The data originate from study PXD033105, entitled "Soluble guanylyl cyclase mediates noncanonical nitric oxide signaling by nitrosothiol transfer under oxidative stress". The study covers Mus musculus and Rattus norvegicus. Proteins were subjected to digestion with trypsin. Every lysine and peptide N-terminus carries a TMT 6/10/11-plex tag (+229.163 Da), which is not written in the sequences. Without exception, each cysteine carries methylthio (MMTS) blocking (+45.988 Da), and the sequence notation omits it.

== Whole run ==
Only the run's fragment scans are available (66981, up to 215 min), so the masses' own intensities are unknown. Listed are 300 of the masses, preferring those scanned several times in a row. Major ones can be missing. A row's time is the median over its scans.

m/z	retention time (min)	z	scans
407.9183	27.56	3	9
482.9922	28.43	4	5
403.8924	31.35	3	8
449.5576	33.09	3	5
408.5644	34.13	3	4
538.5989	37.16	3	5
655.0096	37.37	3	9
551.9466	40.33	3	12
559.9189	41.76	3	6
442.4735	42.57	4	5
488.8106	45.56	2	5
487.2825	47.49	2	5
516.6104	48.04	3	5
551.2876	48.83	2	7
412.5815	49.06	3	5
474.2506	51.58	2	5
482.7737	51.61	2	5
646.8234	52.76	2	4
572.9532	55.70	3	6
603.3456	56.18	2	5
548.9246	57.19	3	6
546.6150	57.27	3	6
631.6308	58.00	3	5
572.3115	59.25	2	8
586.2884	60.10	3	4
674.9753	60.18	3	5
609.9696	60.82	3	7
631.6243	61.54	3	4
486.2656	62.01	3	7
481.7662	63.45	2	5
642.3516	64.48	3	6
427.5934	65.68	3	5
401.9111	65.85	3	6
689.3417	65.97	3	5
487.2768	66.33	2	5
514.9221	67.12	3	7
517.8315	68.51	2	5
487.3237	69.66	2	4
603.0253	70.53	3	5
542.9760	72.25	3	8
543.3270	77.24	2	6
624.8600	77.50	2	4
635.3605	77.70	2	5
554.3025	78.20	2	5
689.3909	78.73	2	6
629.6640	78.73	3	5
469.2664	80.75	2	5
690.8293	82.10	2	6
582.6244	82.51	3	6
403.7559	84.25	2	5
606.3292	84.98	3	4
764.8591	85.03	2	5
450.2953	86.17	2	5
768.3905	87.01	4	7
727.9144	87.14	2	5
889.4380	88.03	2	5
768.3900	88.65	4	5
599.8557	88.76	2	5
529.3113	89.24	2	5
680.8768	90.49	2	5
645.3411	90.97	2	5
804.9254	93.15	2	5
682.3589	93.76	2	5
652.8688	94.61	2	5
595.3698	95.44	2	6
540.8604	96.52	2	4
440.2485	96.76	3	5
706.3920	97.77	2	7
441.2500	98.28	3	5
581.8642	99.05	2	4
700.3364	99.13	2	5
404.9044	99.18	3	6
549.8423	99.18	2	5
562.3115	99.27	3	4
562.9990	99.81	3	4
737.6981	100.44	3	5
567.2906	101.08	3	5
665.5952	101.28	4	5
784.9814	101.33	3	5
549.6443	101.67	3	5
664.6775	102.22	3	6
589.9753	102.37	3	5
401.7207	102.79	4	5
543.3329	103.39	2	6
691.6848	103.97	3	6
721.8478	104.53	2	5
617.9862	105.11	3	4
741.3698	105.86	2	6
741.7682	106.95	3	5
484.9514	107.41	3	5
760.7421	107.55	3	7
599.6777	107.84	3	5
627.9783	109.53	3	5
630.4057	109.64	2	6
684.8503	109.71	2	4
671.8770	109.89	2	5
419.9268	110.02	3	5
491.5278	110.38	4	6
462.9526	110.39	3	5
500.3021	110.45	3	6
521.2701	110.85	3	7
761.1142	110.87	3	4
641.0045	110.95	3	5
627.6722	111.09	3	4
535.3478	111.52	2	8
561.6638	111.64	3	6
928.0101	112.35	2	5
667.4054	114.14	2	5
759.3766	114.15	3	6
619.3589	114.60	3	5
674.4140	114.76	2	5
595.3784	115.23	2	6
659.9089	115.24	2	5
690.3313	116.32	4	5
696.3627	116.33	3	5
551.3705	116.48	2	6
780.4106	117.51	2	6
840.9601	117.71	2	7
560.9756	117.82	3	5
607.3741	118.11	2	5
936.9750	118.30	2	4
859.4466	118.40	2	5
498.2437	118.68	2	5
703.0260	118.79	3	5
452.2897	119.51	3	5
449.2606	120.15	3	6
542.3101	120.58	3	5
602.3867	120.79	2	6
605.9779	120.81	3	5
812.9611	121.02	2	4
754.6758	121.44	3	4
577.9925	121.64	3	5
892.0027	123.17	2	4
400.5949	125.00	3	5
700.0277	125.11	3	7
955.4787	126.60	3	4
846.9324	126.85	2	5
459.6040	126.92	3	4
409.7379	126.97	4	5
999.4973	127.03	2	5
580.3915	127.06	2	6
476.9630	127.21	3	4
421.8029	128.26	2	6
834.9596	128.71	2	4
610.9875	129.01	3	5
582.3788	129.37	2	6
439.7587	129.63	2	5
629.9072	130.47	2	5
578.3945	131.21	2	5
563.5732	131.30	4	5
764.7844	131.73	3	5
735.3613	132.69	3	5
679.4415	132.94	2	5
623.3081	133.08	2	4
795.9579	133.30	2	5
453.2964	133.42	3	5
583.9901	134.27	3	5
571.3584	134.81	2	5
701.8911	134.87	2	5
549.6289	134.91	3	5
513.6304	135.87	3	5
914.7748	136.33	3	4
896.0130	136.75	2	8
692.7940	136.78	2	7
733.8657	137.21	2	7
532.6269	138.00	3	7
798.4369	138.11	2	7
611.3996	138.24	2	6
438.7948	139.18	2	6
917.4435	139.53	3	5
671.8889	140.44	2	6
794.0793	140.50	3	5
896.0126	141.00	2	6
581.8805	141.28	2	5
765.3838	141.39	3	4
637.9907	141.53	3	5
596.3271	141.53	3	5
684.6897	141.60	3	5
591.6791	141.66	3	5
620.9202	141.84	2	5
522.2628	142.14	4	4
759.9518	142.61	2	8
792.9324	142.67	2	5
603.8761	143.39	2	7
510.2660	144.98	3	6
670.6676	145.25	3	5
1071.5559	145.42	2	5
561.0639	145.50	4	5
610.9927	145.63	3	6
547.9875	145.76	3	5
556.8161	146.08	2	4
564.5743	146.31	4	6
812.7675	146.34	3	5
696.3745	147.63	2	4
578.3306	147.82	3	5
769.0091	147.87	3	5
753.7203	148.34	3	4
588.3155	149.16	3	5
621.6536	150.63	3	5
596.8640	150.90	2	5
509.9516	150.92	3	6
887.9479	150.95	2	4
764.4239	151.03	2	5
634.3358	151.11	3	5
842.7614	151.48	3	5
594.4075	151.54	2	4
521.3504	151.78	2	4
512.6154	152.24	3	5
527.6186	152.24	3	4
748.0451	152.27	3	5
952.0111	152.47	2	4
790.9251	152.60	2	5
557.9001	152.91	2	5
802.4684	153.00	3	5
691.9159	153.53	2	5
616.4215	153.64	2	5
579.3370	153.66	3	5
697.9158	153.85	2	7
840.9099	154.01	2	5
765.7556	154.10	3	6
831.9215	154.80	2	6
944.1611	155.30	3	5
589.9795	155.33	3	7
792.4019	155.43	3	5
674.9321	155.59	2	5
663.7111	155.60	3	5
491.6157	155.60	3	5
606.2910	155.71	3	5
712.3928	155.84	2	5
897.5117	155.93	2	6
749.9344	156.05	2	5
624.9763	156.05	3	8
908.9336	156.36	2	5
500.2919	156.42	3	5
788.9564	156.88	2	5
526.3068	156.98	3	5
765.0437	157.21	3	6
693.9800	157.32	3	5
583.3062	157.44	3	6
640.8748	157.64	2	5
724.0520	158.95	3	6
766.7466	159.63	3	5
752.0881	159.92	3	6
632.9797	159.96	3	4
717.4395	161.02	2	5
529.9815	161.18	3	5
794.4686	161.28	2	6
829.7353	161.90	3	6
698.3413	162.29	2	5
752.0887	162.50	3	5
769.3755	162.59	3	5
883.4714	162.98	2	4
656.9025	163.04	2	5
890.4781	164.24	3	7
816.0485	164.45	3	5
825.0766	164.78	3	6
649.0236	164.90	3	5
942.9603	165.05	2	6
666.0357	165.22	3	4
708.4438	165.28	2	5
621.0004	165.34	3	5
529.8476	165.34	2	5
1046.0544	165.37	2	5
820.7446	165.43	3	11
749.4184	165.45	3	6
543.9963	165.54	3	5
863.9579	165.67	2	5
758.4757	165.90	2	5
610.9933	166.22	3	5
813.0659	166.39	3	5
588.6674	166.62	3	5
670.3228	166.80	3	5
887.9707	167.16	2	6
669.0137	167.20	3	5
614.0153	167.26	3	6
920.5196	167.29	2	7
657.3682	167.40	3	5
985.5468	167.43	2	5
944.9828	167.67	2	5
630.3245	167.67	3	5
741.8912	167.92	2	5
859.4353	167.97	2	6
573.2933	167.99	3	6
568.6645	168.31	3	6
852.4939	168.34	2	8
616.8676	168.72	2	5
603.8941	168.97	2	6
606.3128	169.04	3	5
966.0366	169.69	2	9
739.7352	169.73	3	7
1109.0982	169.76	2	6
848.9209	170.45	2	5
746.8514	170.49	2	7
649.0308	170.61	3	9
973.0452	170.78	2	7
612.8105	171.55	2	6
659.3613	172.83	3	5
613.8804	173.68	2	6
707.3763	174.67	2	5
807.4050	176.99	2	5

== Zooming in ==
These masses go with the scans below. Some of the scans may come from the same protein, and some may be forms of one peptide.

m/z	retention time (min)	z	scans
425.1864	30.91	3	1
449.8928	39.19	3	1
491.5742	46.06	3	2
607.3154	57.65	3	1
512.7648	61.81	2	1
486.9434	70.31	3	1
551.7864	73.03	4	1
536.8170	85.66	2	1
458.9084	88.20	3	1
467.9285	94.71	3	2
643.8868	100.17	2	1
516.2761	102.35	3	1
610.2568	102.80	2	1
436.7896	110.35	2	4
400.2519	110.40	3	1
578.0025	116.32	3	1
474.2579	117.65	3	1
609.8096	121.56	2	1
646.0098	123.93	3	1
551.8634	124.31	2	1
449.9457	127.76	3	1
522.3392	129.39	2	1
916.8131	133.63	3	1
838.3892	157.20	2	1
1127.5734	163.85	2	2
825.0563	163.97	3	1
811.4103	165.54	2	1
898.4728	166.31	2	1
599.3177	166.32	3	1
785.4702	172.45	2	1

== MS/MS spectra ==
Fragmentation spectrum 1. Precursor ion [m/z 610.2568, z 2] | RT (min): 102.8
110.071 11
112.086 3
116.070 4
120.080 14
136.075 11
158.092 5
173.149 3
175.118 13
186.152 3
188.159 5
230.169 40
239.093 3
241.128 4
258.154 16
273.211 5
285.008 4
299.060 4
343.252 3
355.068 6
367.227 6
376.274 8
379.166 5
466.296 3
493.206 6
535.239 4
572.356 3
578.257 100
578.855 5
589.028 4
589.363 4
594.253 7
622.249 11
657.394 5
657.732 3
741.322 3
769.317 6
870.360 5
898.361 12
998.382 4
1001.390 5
Assignments: 175.118 = y1 +R, 379.166 = b1 +C, 493.206 = b2 +N, 622.249 = b3 +E, 769.317 = b4 +F, 898.361 = b5 +E, 158.092 = y1-NH3, 258.154 = y2-CH4SO, 594.253 = a3, 741.322 = a4, 870.360 = a5, 578.257 = p-CH4SO 2+, 112.086 = imm(R-NH3), 120.080 = imm(F), 230.169 = tag ion
Leading candidate: CNEFEM(ox)R
Confidence in the match: secure, 99%
Competing matches: none

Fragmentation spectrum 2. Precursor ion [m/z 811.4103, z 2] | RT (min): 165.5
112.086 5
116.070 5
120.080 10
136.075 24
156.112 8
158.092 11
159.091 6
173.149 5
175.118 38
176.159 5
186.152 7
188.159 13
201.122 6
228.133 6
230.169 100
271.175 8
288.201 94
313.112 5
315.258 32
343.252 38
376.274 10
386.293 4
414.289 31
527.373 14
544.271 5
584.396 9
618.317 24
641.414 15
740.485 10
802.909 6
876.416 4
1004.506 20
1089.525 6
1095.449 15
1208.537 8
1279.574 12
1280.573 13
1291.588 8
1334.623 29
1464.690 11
Assignments: 175.118 = y1 +R, 288.201 = y2 +I, 618.317 = y5 +QSD, 1095.449 = y10, 1208.537 = y11 +L, 1279.574 = y12 +A, 343.252 = b1 +I, 414.289 = b2 +A, 527.373 = b3 +L, 584.396 = b4 +G, 641.414 = b5 +G, 740.485 = b6 +V, 1004.506 = b8 +CD, 1334.623 = b11 +QSD, 158.092 = y1-NH3, 271.175 = y2-NH3, 315.258 = a1, 386.293 = a2, 228.133 = internal LGG, 112.086 = imm(R-NH3), 230.169 = tag ion, 1280.573 = y12 M+1
Leading candidate: IALGGVCDQSDIR
Confidence in the match: secure, 99%
Competing matches: none

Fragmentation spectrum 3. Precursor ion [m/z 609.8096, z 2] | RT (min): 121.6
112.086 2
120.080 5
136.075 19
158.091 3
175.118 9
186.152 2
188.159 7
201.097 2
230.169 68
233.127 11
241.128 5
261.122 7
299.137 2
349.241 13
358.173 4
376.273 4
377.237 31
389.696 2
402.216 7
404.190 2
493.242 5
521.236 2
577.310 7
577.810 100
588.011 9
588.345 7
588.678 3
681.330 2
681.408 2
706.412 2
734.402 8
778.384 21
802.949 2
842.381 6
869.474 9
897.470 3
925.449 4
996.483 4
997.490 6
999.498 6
Assignments: 175.118 = y1 +R, 842.381 = y6, 377.237 = b1 +F, 734.402 = b4 +PPY, 897.470 = b5 +Y, 158.091 = y1-NH3, 681.330 = y5-CH4SO, 778.384 = y6-CH4SO, 349.241 = a1, 706.412 = a4, 869.474 = a5, 577.810 = p-CH4SO 2+, 358.173 = internal PPY, 521.236 = internal PPYY, 112.086 = imm(R-NH3), 120.080 = imm(F), 136.075 = imm(Y), 230.169 = tag ion
Leading candidate: FPPYYM(ox)R
Confidence in the match: secure, 98%
Competing matches: none

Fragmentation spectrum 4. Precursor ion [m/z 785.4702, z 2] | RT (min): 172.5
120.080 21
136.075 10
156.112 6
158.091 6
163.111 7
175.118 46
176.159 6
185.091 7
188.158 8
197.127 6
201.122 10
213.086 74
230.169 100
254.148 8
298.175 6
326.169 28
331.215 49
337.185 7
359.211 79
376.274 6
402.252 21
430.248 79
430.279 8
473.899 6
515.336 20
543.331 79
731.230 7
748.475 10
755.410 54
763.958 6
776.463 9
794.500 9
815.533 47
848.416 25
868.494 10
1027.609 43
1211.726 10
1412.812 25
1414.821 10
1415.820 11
Assignments: 175.118 = y1 +R, 815.533 = y7, 1027.609 = y9 +PD, 1211.726 = y11 +AL, 359.211 = b1 +E, 430.248 = b2 +A, 543.331 = b3 +L, 755.410 = b5 +PD, 868.494 = b6 +I, 158.091 = y1-NH3, 331.215 = a1, 402.252 = a2, 515.336 = a3, 776.463 = p-H2O 2+, 185.091 = internal PD-CO, 201.122 = internal SI, 213.086 = internal PD, 326.169 = internal LPD, 230.169 = tag ion
Leading candidate: EALPDILTSIIR
Confidence in the match: secure, 99%
Competing matches: none

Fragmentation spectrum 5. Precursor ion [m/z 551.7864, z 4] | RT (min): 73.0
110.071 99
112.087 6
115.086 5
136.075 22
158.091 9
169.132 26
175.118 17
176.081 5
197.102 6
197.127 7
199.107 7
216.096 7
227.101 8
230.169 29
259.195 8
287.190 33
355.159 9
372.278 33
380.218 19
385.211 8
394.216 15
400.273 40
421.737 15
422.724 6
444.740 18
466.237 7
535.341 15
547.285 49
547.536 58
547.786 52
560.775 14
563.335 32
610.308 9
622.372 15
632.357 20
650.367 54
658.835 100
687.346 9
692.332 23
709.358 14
Assignments: 175.118 = y1 +R, 466.237 = y3 +QY, 692.332 = y5 +PE, 560.775 = y9 2+, 610.308 = y10 2+ +V, 658.835 = y11 2+ +P, 709.358 = y12 2+ +T, 287.190 = b1 +G, 400.273 = b2 +I, 563.335 = b3 +Y, 650.367 = b4 +S, 394.216 = b5 2+ +H, 444.740 = b6 2+ +T, 158.091 = y1-NH3, 632.357 = b4-H2O, 385.211 = b5-H2O 2+, 259.195 = a1, 372.278 = a2, 535.341 = a3, 622.372 = a4, 547.285 = p-H2O 4+, 547.536 = p-NH3 4+, 169.132 = internal PV-CO, 197.127 = internal PV, 199.107 = internal TP, 216.096 = internal SQ, 227.101 = internal PE, 355.159 = internal PEQ, 110.071 = imm(H), 112.087 = imm(R-NH3), 136.075 = imm(Y), 230.169 = tag ion, 547.786 = p-NH3 4+ M+1
Leading candidate: GIYSHTPVSQGRPEQYR
Confidence in the match: secure, 99%
Competing matches: none

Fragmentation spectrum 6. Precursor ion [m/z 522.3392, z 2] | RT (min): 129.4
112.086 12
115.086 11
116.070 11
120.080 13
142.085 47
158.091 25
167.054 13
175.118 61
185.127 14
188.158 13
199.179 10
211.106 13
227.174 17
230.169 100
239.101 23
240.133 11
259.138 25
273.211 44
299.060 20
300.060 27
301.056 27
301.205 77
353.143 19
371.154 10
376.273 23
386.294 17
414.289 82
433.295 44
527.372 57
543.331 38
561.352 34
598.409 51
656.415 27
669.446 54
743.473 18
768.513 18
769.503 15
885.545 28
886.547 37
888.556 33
Assignments: 175.118 = y1 +R, 743.473 = y7, 301.205 = b1 +A, 414.289 = b2 +L, 527.372 = b3 +L, 598.409 = b4 +A, 669.446 = b5 +A, 768.513 = b6 +V, 158.091 = y1-NH3, 259.138 = y2-NH3, 273.211 = a1, 386.294 = a2, 185.127 = internal LA, 199.179 = internal LL-CO, 227.174 = internal LL, 112.086 = imm(R-NH3), 230.169 = tag ion
Leading candidate: ALLAAVTR
Confidence in the match: secure, 99%
Competing matches: none

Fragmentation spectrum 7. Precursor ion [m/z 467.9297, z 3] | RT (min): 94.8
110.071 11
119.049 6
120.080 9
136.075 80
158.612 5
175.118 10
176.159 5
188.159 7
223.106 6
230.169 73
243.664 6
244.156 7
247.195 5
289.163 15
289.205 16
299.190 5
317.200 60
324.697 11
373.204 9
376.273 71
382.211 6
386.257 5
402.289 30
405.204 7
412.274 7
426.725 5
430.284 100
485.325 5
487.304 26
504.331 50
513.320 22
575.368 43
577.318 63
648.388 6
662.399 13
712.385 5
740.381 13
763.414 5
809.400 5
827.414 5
Assignments: 376.273 = y1 +K, 504.331 = y2 +Q, 575.368 = y3 +A, 662.399 = y4 +S, 317.200 = b1 +S, 430.284 = b2 +L, 577.318 = b3 +M(ox), 740.381 = b4 +Y, 827.414 = b5 +S, 487.304 = y2-NH3, 244.156 = y2-NH3 2+, 412.274 = b2-H2O, 513.320 = b3-CH4SO, 763.414 = b5-CH4SO, 809.400 = b5-H2O, 289.205 = a1, 402.289 = a2, 712.385 = a4, 136.075 = imm(Y), 230.169 = tag ion
Leading candidate: SLM(ox)YSAQK
Confidence in the match: secure, 99%
Competing matches: none

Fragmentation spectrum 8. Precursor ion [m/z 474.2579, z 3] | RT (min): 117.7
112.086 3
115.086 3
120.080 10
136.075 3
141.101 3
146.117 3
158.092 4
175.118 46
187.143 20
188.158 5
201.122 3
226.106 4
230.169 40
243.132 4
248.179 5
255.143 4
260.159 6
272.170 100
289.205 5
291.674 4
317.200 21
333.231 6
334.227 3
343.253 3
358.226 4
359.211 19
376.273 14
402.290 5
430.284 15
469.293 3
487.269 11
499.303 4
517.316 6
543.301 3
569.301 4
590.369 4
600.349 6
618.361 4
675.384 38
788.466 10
Assignments: 175.118 = y1 +R, 272.170 = y2 +P, 317.200 = b1 +S, 430.284 = b2 +I, 517.316 = b3 +S, 618.361 = b4 +T, 675.384 = b5 +G, 788.466 = b6 +L, 158.092 = y1-NH3, 255.143 = y2-NH3, 569.301 = y5-CH4SO, 499.303 = b3-H2O, 600.349 = b4-H2O, 289.205 = a1, 402.290 = a2, 590.369 = a4, 201.122 = internal IS, 112.086 = imm(R-NH3), 230.169 = tag ion
Leading candidate: SISTGLM(ox)VDPR
Confidence in the match: secure, 99%
Competing matches: none

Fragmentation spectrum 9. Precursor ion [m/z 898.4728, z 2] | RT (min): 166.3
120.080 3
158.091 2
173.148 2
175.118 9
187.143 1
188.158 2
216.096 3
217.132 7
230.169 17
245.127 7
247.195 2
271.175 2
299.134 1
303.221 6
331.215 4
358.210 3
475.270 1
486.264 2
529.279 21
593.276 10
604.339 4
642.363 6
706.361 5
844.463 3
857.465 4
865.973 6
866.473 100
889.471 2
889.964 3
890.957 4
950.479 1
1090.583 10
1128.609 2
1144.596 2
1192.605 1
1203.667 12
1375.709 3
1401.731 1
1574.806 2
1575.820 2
Assignments: 175.118 = y1 +R, 604.339 = y5, 1090.583 = y9, 1203.667 = y10 +L, 331.215 = b1 +T, 593.276 = b3 +M(ox)D, 706.361 = b4 +L, 950.479 = b6 +PF, 1192.605 = b8 +LE, 158.091 = y1-NH3, 271.175 = y2-NH3, 486.264 = y4-NH3, 1401.731 = y12-CH4SO, 529.279 = b3-CH4SO, 642.363 = b4-CH4SO, 1128.609 = b8-CH4SO, 303.221 = a1, 866.473 = p-CH4SO 2+, 889.471 = p-H2O 2+, 889.964 = p-NH3 2+, 358.210 = internal LPF, 120.080 = imm(F), 230.169 = tag ion
Leading candidate: TM(ox)DLPFLETNTLR
Confidence in the match: secure, 99%
Competing matches: none

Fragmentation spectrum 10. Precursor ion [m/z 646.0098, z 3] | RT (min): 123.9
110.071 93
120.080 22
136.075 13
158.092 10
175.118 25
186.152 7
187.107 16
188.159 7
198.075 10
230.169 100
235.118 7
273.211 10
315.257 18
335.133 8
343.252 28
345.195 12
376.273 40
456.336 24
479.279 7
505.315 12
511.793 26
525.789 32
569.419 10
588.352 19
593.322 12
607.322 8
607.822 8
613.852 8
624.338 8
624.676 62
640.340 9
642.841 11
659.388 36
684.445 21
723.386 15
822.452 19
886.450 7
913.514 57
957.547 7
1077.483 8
Assignments: 376.273 = y1 +K, 505.315 = y2 +E, 723.386 = y4 +AM(ox), 886.450 = y5 +Y, 343.252 = b1 +I, 456.336 = b2 +L, 569.419 = b3 +L, 684.445 = b4 +D, 913.514 = b6 +ND, 525.789 = b7 2+ +H, 607.322 = b8 2+ +Y, 642.841 = b9 2+ +A, 588.352 = y3-CH4SO, 659.388 = y4-CH4SO, 822.452 = y5-CH4SO, 315.257 = a1, 624.676 = p-CH4SO 3+, 640.340 = p-NH3 3+, 110.071 = imm(H), 136.075 = imm(Y), 230.169 = tag ion, 607.822 = b8 2+ M+1
Leading candidate: ILLDNDHYAM(ox)EK
Confidence in the match: secure, 99%
Competing matches: none

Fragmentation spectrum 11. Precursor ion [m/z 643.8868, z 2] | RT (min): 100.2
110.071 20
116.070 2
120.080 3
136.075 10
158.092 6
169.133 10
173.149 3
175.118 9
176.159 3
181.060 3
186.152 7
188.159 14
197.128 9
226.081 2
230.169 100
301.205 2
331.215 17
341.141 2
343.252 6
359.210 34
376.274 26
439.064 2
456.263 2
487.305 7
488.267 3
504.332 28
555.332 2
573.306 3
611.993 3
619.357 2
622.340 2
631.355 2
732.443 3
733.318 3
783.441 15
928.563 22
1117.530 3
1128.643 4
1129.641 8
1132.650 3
Assignments: 376.274 = y1 +K, 504.332 = y2 +Q, 732.443 = y4 +DL, 928.563 = y6 +PV, 359.210 = b1 +E, 456.263 = b2 +P, 555.332 = b3 +V, 783.441 = b5 +DL, 487.305 = y2-NH3, 331.215 = a1, 230.169 = tag ion
Leading candidate: EPVDLQK
Confidence in the match: favoured, 80%
Competing matches: EPVLDQK (outside chance, 5%)
The order of two neighbouring residues is in doubt.

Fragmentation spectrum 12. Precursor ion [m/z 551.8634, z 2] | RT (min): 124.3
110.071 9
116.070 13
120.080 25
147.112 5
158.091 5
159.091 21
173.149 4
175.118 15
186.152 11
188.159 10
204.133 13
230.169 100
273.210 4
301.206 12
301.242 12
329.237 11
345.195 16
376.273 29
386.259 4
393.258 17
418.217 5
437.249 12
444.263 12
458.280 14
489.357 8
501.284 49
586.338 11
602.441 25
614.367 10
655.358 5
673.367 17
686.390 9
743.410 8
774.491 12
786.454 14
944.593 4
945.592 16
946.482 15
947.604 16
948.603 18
Assignments: -
Leading candidate: no reliable match

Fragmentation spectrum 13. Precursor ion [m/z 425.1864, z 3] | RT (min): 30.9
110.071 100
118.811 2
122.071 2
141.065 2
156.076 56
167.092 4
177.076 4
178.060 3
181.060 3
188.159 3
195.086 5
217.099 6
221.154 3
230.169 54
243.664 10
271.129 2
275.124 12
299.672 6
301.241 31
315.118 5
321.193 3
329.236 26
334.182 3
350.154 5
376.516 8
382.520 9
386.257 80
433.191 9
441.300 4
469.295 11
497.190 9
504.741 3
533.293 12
Assignments: 156.076 = y1 +H, 350.154 = y3 +GH, 497.190 = y4 +M(ox), 329.236 = b1 +V, 386.257 = b2 +G, 533.293 = b3 +M(ox), 275.124 = y2-H2O, 433.191 = y4-CH4SO, 469.295 = b3-CH4SO, 301.241 = a1, 167.092 = internal GH-CO, 195.086 = internal GH, 110.071 = imm(H), 230.169 = tag ion
Leading candidate: VGM(ox)EDM(ox)GHH
Confidence in the match: secure, 99%
Competing matches: none

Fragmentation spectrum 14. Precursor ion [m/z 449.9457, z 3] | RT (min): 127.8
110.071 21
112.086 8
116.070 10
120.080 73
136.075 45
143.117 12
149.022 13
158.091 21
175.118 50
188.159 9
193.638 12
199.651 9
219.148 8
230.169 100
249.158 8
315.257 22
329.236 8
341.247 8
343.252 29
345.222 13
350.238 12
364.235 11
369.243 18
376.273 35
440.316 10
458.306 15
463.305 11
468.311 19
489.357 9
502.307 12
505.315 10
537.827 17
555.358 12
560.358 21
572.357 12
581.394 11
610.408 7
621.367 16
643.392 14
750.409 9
Assignments: 175.118 = y1 +R, 345.222 = y3 +AV, 458.306 = y4 +L, 621.367 = y5 +Y, 750.409 = y6 +E, 193.638 = b1 2+ +R, 364.235 = b4 2+ +VLE, 502.307 = b6 2+ +YL, 537.827 = b7 2+ +A, 158.091 = y1-NH3, 468.311 = b2-NH3, 581.394 = b3-NH3, 112.086 = imm(R-NH3), 136.075 = imm(Y), 230.169 = tag ion
Leading candidate: RVLEYLAVR
Confidence in the match: secure, 99%
Competing matches: none

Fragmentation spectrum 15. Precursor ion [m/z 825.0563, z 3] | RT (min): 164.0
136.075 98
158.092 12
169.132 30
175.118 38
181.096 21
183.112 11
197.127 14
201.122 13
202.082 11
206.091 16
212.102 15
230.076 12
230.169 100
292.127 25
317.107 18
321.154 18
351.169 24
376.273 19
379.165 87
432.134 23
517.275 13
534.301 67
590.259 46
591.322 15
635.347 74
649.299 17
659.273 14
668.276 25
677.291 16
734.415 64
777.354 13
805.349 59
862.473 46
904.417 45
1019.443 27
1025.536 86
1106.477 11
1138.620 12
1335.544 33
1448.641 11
Assignments: 175.118 = y1 +R, 534.301 = y4 +PVY, 635.347 = y5 +T, 734.415 = y6 +V, 862.473 = y7 +Q, 1025.536 = y8 +Y, 1138.620 = y9 +I, 379.165 = b1 +C, 590.259 = b3 +PN, 677.291 = b4 +S, 805.349 = b5 +Q, 904.417 = b6 +V, 1019.443 = b7 +D, 1106.477 = b8 +S, 1335.544 = b10 +ND, 158.092 = y1-NH3, 321.154 = y2-NH3, 517.275 = y4-NH3, 351.169 = a1, 649.299 = a4, 777.354 = a5, 169.132 = internal PV-CO, 183.112 = internal VT-H2O, 197.127 = internal PV, 201.122 = internal VT, 202.082 = internal NS, 212.102 = internal PN, 230.076 = internal ND, 292.127 = internal YQ, 317.107 = internal DSN, 432.134 = internal DSND, 136.075 = imm(Y), 230.169 = tag ion
Leading candidate: CPNSQVDSNDIYQVTPVYR
Confidence in the match: secure, 99%
Competing matches: none

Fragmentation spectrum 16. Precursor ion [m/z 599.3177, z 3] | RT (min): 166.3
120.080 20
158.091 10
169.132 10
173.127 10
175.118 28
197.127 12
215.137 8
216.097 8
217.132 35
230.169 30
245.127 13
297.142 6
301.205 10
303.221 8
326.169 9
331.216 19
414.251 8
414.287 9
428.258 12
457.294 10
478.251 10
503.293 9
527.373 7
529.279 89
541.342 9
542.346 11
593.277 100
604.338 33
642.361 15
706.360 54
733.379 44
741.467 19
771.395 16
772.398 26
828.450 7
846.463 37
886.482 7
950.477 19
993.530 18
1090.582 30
The same neutral mass as scan 9, in a different charge state and at about the same time. The peaks in common include scan 9's b1, b3, b4, b6, y1, y5 and y9.
Assignments: 175.118 = y1 +R, 503.293 = y4 +NTL, 604.338 = y5 +T, 733.379 = y6 +E, 846.463 = y7 +L, 993.530 = y8 +F, 1090.582 = y9 +P, 331.216 = b1 +T, 478.251 = b2 +M(ox), 593.277 = b3 +D, 706.360 = b4 +L, 950.477 = b6 +PF, 158.091 = y1-NH3, 828.450 = y7-H2O, 414.251 = b2-CH4SO, 529.279 = b3-CH4SO, 642.361 = b4-CH4SO, 886.482 = b6-CH4SO, 303.221 = a1, 197.127 = internal TL-H2O, 215.137 = internal TL, 216.097 = internal TN, 217.132 = internal PF-CO, 245.127 = internal PF, 326.169 = internal DLP, 120.080 = imm(F), 230.169 = tag ion
Leading candidate: TM(ox)DLPFLETNTLR
Confidence in the match: secure, 99%
Competing matches: none

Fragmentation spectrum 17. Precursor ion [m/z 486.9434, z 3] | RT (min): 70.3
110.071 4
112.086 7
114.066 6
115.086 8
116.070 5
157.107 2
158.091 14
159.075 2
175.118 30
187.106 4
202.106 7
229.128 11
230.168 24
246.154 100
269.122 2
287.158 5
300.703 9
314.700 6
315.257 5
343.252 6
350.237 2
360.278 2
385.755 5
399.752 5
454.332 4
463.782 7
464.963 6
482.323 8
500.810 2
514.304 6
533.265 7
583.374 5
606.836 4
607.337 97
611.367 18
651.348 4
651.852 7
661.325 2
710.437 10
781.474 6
Assignments: 175.118 = y1 +R, 246.154 = y2 +A, 533.265 = y5 +TAD, 661.325 = y6 +Q, 343.252 = b1 +I, 314.700 = b3 2+ +RE, 399.752 = b5 2+ +VA, 463.782 = b6 2+ +Q, 514.304 = b7 2+ +T, 607.337 = b9 2+ +AD, 157.107 = y1-H2O, 158.091 = y1-NH3, 229.128 = y2-NH3, 482.323 = b2-NH3, 611.367 = b3-NH3, 710.437 = b4-NH3, 781.474 = b5-NH3, 315.257 = a1, 112.086 = imm(R-NH3), 230.168 = tag ion
Leading candidate: IREVAQTADAR
Confidence in the match: secure, 99%
Competing matches: none

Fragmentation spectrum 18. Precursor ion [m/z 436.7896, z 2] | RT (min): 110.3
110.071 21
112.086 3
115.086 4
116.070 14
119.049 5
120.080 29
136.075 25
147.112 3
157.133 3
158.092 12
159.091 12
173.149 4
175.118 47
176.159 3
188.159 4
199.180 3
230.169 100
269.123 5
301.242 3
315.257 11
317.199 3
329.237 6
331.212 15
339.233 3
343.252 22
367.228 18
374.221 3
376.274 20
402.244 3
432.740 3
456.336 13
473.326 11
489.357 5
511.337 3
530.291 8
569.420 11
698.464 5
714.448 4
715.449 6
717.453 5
Assignments: -
Leading candidate: none found

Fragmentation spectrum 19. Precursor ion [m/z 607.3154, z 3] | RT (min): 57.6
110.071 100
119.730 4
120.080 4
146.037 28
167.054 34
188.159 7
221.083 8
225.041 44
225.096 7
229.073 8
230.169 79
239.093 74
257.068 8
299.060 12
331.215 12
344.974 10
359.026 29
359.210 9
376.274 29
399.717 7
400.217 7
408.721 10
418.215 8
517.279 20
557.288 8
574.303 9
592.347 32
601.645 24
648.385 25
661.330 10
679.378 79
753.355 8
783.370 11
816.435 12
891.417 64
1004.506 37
Assignments: 376.274 = y1 +K, 592.347 = y3 +SE, 679.378 = y4 +S, 816.435 = y5 +H, 408.721 = y5 2+, 359.210 = b1 +E, 517.279 = b3 +AS, 574.303 = b4 +G, 661.330 = b5 +S, 891.417 = b7 +TE, 1004.506 = b8 +L, 399.717 = y5-H2O 2+, 331.215 = a1, 601.645 = p-NH3 3+, 225.096 = internal HS, 110.071 = imm(H), 230.169 = tag ion, 400.217 = y5-H2O 2+ M+1
Leading candidate: EASGSTELHSSEK
Confidence in the match: secure, 99%
Competing matches: none

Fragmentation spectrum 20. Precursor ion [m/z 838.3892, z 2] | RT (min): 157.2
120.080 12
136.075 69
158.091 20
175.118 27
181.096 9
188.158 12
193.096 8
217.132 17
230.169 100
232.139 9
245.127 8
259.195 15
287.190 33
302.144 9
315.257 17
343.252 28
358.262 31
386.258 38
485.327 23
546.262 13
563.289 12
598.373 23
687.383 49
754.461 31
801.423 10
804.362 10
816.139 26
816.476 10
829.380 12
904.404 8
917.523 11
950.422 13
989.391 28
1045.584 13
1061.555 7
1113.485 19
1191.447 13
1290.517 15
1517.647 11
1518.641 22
Assignments: 175.118 = y1 +R, 232.139 = y2 +G, 563.289 = y5 +PFS, 989.391 = y8 +NCY, 1191.447 = y10 +SD, 1290.517 = y11 +V, 287.190 = b1 +G, 386.258 = b2 +V, 485.327 = b3 +V, 687.383 = b5 +SD, 801.423 = b6 +N, 950.422 = b7 +C, 1113.485 = b8 +Y, 158.091 = y1-NH3, 302.144 = y3-NH3, 546.262 = y5-NH3, 259.195 = a1, 358.262 = a2, 829.380 = p-H2O 2+, 217.132 = internal PF-CO, 245.127 = internal PF, 120.080 = imm(F), 136.075 = imm(Y), 230.169 = tag ion
Leading candidate: GVVSDNCYPFSGR
Confidence in the match: secure, 99%
Competing matches: none
Another precursor seems to contribute: IPSAVGYQPTLATDM(ox)GTMQER, charge 3, m/z 837.75; its peaks: 598.373 = b4, 754.461 = b6, 917.523 = b7, 1045.584 = b8

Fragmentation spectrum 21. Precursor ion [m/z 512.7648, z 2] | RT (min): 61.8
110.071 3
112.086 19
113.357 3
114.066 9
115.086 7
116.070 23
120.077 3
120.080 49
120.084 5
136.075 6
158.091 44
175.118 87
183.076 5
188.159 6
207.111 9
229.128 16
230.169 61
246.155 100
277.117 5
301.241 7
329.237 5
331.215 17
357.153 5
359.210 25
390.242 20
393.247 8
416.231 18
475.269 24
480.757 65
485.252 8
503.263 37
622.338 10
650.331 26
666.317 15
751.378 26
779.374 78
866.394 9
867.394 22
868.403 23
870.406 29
Assignments: 175.118 = y1 +R, 246.155 = y2 +A, 666.317 = y6, 359.210 = b1 +E, 416.231 = b2 +G, 503.263 = b3 +S, 650.331 = b4 +F, 779.374 = b5 +E, 158.091 = y1-NH3, 229.128 = y2-NH3, 485.252 = b3-H2O, 331.215 = a1, 475.269 = a3, 622.338 = a4, 751.378 = a5, 277.117 = internal FE, 112.086 = imm(R-NH3), 120.080 = imm(F), 230.169 = tag ion
Leading candidate: EGSFEAR
Confidence in the match: secure, 99%
Competing matches: none

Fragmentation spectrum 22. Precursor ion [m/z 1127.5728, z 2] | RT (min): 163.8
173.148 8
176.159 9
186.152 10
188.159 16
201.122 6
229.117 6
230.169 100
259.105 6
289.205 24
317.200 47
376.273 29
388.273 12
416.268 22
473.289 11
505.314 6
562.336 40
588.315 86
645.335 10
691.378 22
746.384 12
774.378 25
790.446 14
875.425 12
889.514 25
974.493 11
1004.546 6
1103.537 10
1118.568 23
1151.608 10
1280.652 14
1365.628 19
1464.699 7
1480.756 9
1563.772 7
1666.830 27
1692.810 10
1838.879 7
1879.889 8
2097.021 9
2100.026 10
Assignments: 376.273 = y1 +K, 505.314 = y2 +E, 562.336 = y3 +G, 691.378 = y4 +E, 790.446 = y5 +V, 889.514 = y6 +V, 1004.546 = y7 +D, 1151.608 = y8 +F, 1280.652 = y9 +E, 1480.756 = y11 +TV, 1666.830 = y13 +GE, 1838.879 = y15 +GD, 317.200 = b1 +S, 416.268 = b2 +V, 473.289 = b3 +G, 588.315 = b4 +D, 645.335 = b5 +G, 774.378 = b6 +E, 875.425 = b7 +T, 974.493 = b8 +V, 1103.537 = b9 +E, 1365.628 = b11 +FD, 1464.699 = b12 +V, 1563.772 = b13 +V, 1692.810 = b14 +E, 289.205 = a1, 388.273 = a2, 746.384 = a6, 1118.568 = p-H2O 2+, 201.122 = internal TV, 229.117 = internal VE, 230.169 = tag ion
Leading candidate: SVGDGETVEFDVVEGEK
Confidence in the match: secure, 99%
Competing matches: none

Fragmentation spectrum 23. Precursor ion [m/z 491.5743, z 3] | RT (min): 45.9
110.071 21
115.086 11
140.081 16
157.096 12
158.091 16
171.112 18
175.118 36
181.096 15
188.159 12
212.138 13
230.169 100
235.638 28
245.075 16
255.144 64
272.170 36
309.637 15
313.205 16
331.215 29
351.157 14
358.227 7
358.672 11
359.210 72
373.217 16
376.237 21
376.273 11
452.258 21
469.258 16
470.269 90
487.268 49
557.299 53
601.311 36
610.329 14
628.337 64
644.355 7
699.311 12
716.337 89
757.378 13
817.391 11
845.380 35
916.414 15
Assignments: 175.118 = y1 +R, 272.170 = y2 +P, 373.217 = y3 +T, 470.269 = y4 +P, 235.638 = y4 2+, 557.299 = y5 +S, 628.337 = y6 +A, 757.378 = y7 +E, 359.210 = b1 +E, 487.268 = b2 +Q, 601.311 = b3 +N, 716.337 = b4 +D, 845.380 = b5 +E, 916.414 = b6 +A, 158.091 = y1-NH3, 255.144 = y2-NH3, 452.258 = y4-H2O, 610.329 = y6-H2O, 469.258 = b2-H2O, 699.311 = b4-NH3, 331.215 = a1, 245.075 = internal DE, 230.169 = tag ion
Leading candidate: EQNDEASPTPR
Confidence in the match: secure, 99%
Competing matches: none

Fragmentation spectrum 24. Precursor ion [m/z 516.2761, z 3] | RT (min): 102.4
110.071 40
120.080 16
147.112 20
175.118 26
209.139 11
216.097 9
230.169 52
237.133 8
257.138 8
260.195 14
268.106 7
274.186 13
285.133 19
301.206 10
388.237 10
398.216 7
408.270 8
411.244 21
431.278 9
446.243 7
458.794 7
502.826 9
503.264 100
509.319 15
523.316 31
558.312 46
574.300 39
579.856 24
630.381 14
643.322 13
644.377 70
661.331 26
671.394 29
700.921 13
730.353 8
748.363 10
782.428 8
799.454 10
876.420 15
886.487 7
Assignments: 175.118 = y1 +R, 274.186 = y2 +V, 411.244 = y3 +H, 558.312 = y4 +F, 671.394 = y5 +L, 799.454 = y6 +Q, 886.487 = y7 +S, 301.206 = b1 +A, 388.237 = b2 +S, 503.264 = b3 +D, 574.300 = b4 +A, 661.331 = b5 +S, 748.363 = b6 +S, 876.420 = b7 +Q, 782.428 = y6-NH3, 643.322 = b5-H2O, 730.353 = b6-H2O, 209.139 = internal HV-CO, 216.097 = internal SQ, 237.133 = internal HV, 257.138 = internal FH-CO, 285.133 = internal FH, 398.216 = internal LFH, 110.071 = imm(H), 120.080 = imm(F), 230.169 = tag ion
Leading candidate: ASDASSQLFHVR
Confidence in the match: secure, 99%
Competing matches: none

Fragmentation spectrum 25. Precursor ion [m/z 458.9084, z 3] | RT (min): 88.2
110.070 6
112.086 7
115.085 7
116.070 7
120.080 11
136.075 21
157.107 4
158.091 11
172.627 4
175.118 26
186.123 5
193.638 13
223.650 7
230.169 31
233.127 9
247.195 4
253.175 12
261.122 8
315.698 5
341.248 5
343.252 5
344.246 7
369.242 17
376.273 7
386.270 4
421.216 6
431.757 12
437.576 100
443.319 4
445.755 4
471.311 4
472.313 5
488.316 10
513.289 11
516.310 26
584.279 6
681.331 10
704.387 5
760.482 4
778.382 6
Assignments: 175.118 = y1 +R, 386.270 = b1 +R, 193.638 = b1 2+, 315.698 = b3 2+ +FP, 445.755 = b5 2+ +PY, 157.107 = y1-H2O, 158.091 = y1-NH3, 421.216 = y3-CH4SO, 584.279 = y4-CH4SO, 681.331 = y5-CH4SO, 778.382 = y6-CH4SO, 516.310 = b2-NH3, 437.576 = p-CH4SO 3+, 112.086 = imm(R-NH3), 120.080 = imm(F), 136.075 = imm(Y), 230.169 = tag ion
Leading candidate: RFPPYYM(ox)R
Confidence in the match: secure, 99%
Competing matches: none

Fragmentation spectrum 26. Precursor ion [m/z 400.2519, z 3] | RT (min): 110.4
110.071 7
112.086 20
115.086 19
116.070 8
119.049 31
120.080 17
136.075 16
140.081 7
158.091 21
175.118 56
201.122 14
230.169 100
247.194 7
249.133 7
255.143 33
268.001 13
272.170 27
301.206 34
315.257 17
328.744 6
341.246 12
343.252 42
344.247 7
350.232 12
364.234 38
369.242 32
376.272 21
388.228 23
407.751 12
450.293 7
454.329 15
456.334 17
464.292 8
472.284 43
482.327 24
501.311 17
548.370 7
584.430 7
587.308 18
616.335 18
Assignments: 175.118 = y1 +R, 272.170 = y2 +P, 472.284 = y4 +SL, 587.308 = y5 +D, 364.234 = b4 2+, 407.751 = b5 2+ +S, 464.292 = b6 2+ +L, 158.091 = y1-NH3, 255.143 = y2-NH3, 482.327 = b2-NH3, 112.086 = imm(R-NH3), 230.169 = tag ion
Leading candidate: RLLDSLPR
Confidence in the match: secure, 99%
Competing matches: none

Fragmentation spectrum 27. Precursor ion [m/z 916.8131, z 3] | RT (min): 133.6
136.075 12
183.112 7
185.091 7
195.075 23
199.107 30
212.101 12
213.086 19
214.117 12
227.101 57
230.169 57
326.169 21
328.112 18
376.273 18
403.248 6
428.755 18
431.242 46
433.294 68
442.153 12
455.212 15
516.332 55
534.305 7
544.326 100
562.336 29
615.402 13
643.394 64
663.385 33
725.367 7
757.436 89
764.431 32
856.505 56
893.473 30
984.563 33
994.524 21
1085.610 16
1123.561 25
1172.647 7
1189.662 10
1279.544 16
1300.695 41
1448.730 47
Assignments: 376.273 = y1 +K, 433.294 = y2 +G, 562.336 = y3 +E, 663.385 = y4 +T, 764.431 = y5 +T, 893.473 = y6 +E, 994.524 = y7 +T, 1123.561 = y8 +E, 1448.730 = y11 +PEV, 431.242 = b3 +SGG, 544.326 = b4 +L, 643.394 = b5 +V, 757.436 = b6 +N, 856.505 = b7 +V, 984.563 = b8 +Q, 1085.610 = b9 +T, 1172.647 = b10 +S, 1300.695 = b11 +Q, 403.248 = a3, 516.332 = a4, 615.402 = a5, 199.107 = internal PE-CO, 214.117 = internal VN, 227.101 = internal PE, 326.169 = internal PEV, 455.212 = internal PEVE, 230.169 = tag ion
Leading candidate: SGGLVNVQTSQPEVETETTEGK
Confidence in the match: secure, 99%
Competing matches: none

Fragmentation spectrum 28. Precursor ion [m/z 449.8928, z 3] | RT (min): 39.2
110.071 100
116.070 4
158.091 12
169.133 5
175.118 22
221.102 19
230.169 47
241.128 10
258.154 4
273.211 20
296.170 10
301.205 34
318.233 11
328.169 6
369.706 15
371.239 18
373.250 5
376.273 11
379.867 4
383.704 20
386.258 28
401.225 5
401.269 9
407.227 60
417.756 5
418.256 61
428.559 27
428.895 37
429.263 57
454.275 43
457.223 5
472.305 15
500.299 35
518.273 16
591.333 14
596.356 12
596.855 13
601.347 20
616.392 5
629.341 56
Assignments: 175.118 = y1 +R, 301.205 = b1 +A, 429.263 = b2 +Q, 500.299 = b3 +A, 629.341 = b4 +E, 383.704 = b5 2+ +H, 457.223 = b6 2+ +M(ox), 158.091 = y1-NH3, 258.154 = y2-CH4SO, 371.239 = y3-CH4SO, 518.273 = y4-CH4SO, 273.211 = a1, 401.269 = a2, 472.305 = a3, 601.347 = a4, 428.559 = p-CH4SO 3+, 110.071 = imm(H), 230.169 = tag ion, 428.895 = p-CH4SO 3+ M+1
Leading candidate: AQAEHM(ox)LM(ox)R
Confidence in the match: secure, 99%
Competing matches: none

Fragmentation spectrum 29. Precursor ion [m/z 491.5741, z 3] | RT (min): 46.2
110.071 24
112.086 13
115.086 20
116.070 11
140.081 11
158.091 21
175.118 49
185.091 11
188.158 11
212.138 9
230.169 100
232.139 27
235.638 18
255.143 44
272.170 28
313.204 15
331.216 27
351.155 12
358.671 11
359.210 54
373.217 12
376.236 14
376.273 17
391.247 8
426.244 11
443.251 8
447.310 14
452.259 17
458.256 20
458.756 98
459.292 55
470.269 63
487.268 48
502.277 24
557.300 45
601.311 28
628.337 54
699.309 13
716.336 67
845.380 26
Same precursor as scan 23 and at about the same time. The peaks in common include scan 23's b5, y1, y2, y3, y4, y4 2+, y5 and y6.
Assignments: 175.118 = y1 +R, 272.170 = y2 +P, 373.217 = y3 +T, 470.269 = y4 +P, 235.638 = y4 2+, 557.300 = y5 +S, 628.337 = y6 +A, 359.210 = b1 +E, 487.268 = b2 +Q, 601.311 = b3 +N, 716.336 = b4 +D, 845.380 = b5 +E, 158.091 = y1-NH3, 255.143 = y2-NH3, 452.259 = y4-H2O, 699.309 = b4-NH3, 331.216 = a1, 185.091 = internal SP, 112.086 = imm(R-NH3), 230.169 = tag ion
Leading candidate: EQNDEASPTPR
Confidence in the match: secure, 99%
Competing matches: none

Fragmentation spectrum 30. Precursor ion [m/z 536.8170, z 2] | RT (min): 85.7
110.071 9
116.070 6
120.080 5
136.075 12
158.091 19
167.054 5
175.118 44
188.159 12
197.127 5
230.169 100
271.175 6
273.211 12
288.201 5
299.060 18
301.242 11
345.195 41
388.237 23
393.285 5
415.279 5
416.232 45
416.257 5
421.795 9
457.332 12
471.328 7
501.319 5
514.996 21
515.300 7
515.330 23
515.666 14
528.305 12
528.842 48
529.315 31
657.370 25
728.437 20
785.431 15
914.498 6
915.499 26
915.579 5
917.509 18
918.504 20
Assignments: 175.118 = y1 +R, 288.201 = y2 +L, 416.257 = y3 +Q, 728.437 = y6 +AIQ, 345.195 = b1 +D, 416.232 = b2 +A, 529.315 = b3 +I, 657.370 = b4 +Q, 785.431 = b5 +Q, 158.091 = y1-NH3, 271.175 = y2-NH3, 388.237 = a2, 501.319 = a3, 528.305 = p-NH3 2+, 230.169 = tag ion
Leading candidate: DAIQQLR
Confidence in the match: probable, 85%
Competing matches: none

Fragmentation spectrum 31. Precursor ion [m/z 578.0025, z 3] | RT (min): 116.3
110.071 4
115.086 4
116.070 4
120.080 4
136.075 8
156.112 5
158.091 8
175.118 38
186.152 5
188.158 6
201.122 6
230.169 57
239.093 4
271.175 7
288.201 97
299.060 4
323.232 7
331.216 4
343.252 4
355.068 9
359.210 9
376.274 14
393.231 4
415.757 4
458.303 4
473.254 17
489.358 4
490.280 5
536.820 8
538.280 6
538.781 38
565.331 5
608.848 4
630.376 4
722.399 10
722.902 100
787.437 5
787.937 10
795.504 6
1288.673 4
Assignments: 175.118 = y1 +R, 288.201 = y2 +I, 630.376 = y9 2+, 473.254 = b3 +GAD, 415.757 = b4 2+ +K, 536.820 = b6 2+ +IE, 565.331 = b7 2+ +G, 608.848 = b8 2+ +S, 722.902 = b10 2+ +ID, 158.091 = y1-NH3, 271.175 = y2-NH3, 201.122 = internal SI, 230.169 = tag ion
Leading candidate: GADKIEGSIDIR
Confidence in the match: secure, 99%
Competing matches: none

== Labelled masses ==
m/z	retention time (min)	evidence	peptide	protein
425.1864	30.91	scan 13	VGM(ox)EDM(ox)GHH	Tinagl1
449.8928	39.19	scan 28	AQAEHM(ox)LM(ox)R	Plcg1
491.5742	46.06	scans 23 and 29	EQNDEASPTPR	Tinagl1
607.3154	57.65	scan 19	EASGSTELHSSEK	Plcg1
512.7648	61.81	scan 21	EGSFEAR	Plcg1
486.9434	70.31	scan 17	IREVAQTADAR	Plcg1
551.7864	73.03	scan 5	GIYSHTPVSQGRPEQYR	Tinagl1
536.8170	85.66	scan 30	DAIQQLR	Stx18
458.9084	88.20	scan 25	RFPPYYM(ox)R	Ybx1
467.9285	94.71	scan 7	SLM(ox)YSAQK	Plcg1
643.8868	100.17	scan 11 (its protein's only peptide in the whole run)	EPVDLQK (uncertain)	Znf148, if the peptide is right (rests on one peptide)
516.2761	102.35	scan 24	ASDASSQLFHVR	Plcg1
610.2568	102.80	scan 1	CNEFEM(ox)R	Plcg1
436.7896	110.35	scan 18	unknown	-
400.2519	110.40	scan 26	RLLDSLPR	Lonp2
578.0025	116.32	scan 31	GADKIEGSIDIR	Plcg1
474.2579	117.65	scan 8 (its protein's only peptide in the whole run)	SISTGLM(ox)VDPR	Wdr75 (rests on one peptide)
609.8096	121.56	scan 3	FPPYYM(ox)R	Ybx1
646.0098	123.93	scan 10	ILLDNDHYAM(ox)EK	Lonp2
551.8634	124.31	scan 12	unknown	-
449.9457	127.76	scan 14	RVLEYLAVR	Lonp2
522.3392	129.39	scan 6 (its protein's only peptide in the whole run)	ALLAAVTR	Ctnna3 (rests on one peptide)
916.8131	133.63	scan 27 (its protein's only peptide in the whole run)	SGGLVNVQTSQPEVETETTEGK	Kank1 (rests on one peptide)
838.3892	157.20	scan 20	GVVSDNCYPFSGR	Tinagl1
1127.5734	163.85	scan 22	SVGDGETVEFDVVEGEK	Ybx1 (or a close relative)
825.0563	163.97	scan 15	CPNSQVDSNDIYQVTPVYR	Tinagl1
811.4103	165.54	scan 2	IALGGVCDQSDIR	Lonp2
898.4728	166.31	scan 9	TM(ox)DLPFLETNTLR	Plcg1
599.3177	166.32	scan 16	TM(ox)DLPFLETNTLR	Plcg1
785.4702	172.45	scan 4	EALPDILTSIIR	Lonp2

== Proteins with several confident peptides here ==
- Scans 1, 7, 9, 16, 17, 19, 21, 24, 28 and 31: 9 peptides of 1-phosphatidylinositol 4,5-bisphosphate phosphodiesterase gamma-1 (Plcg1, P10686, Rattus norvegicus). These scans cover residues 65-76, 219-239, 537-549, 646-652, 676-684, 926-936, 1232-1243 and 1246-1252 of its 1290 residues.
- Scans 2, 4, 10, 14 and 26: 5 peptides of Lon protease homolog 2, peroxisomal (Lonp2, Q3MIB4, Rattus norvegicus). These scans cover residues 173-192, 337-348, 352-360 and 399-411 of its 852 residues.
- Scans 3, 22 and 25: 3 peptides of Y-box-binding protein 1 (Ybx1, P62961, Rattus norvegicus). These scans cover residues 100-116 and 190-197 of its 322 residues. 1 of the peptides could also come from a close relative.
- Scans 5, 13, 15, 20, 23 and 29: 5 peptides of Tubulointerstitial nephritis antigen-like (Tinagl1, Q9EQT5, Rattus norvegicus). These scans cover residues 285-308, 327-345, 379-395 and 459-467 of its 467 residues.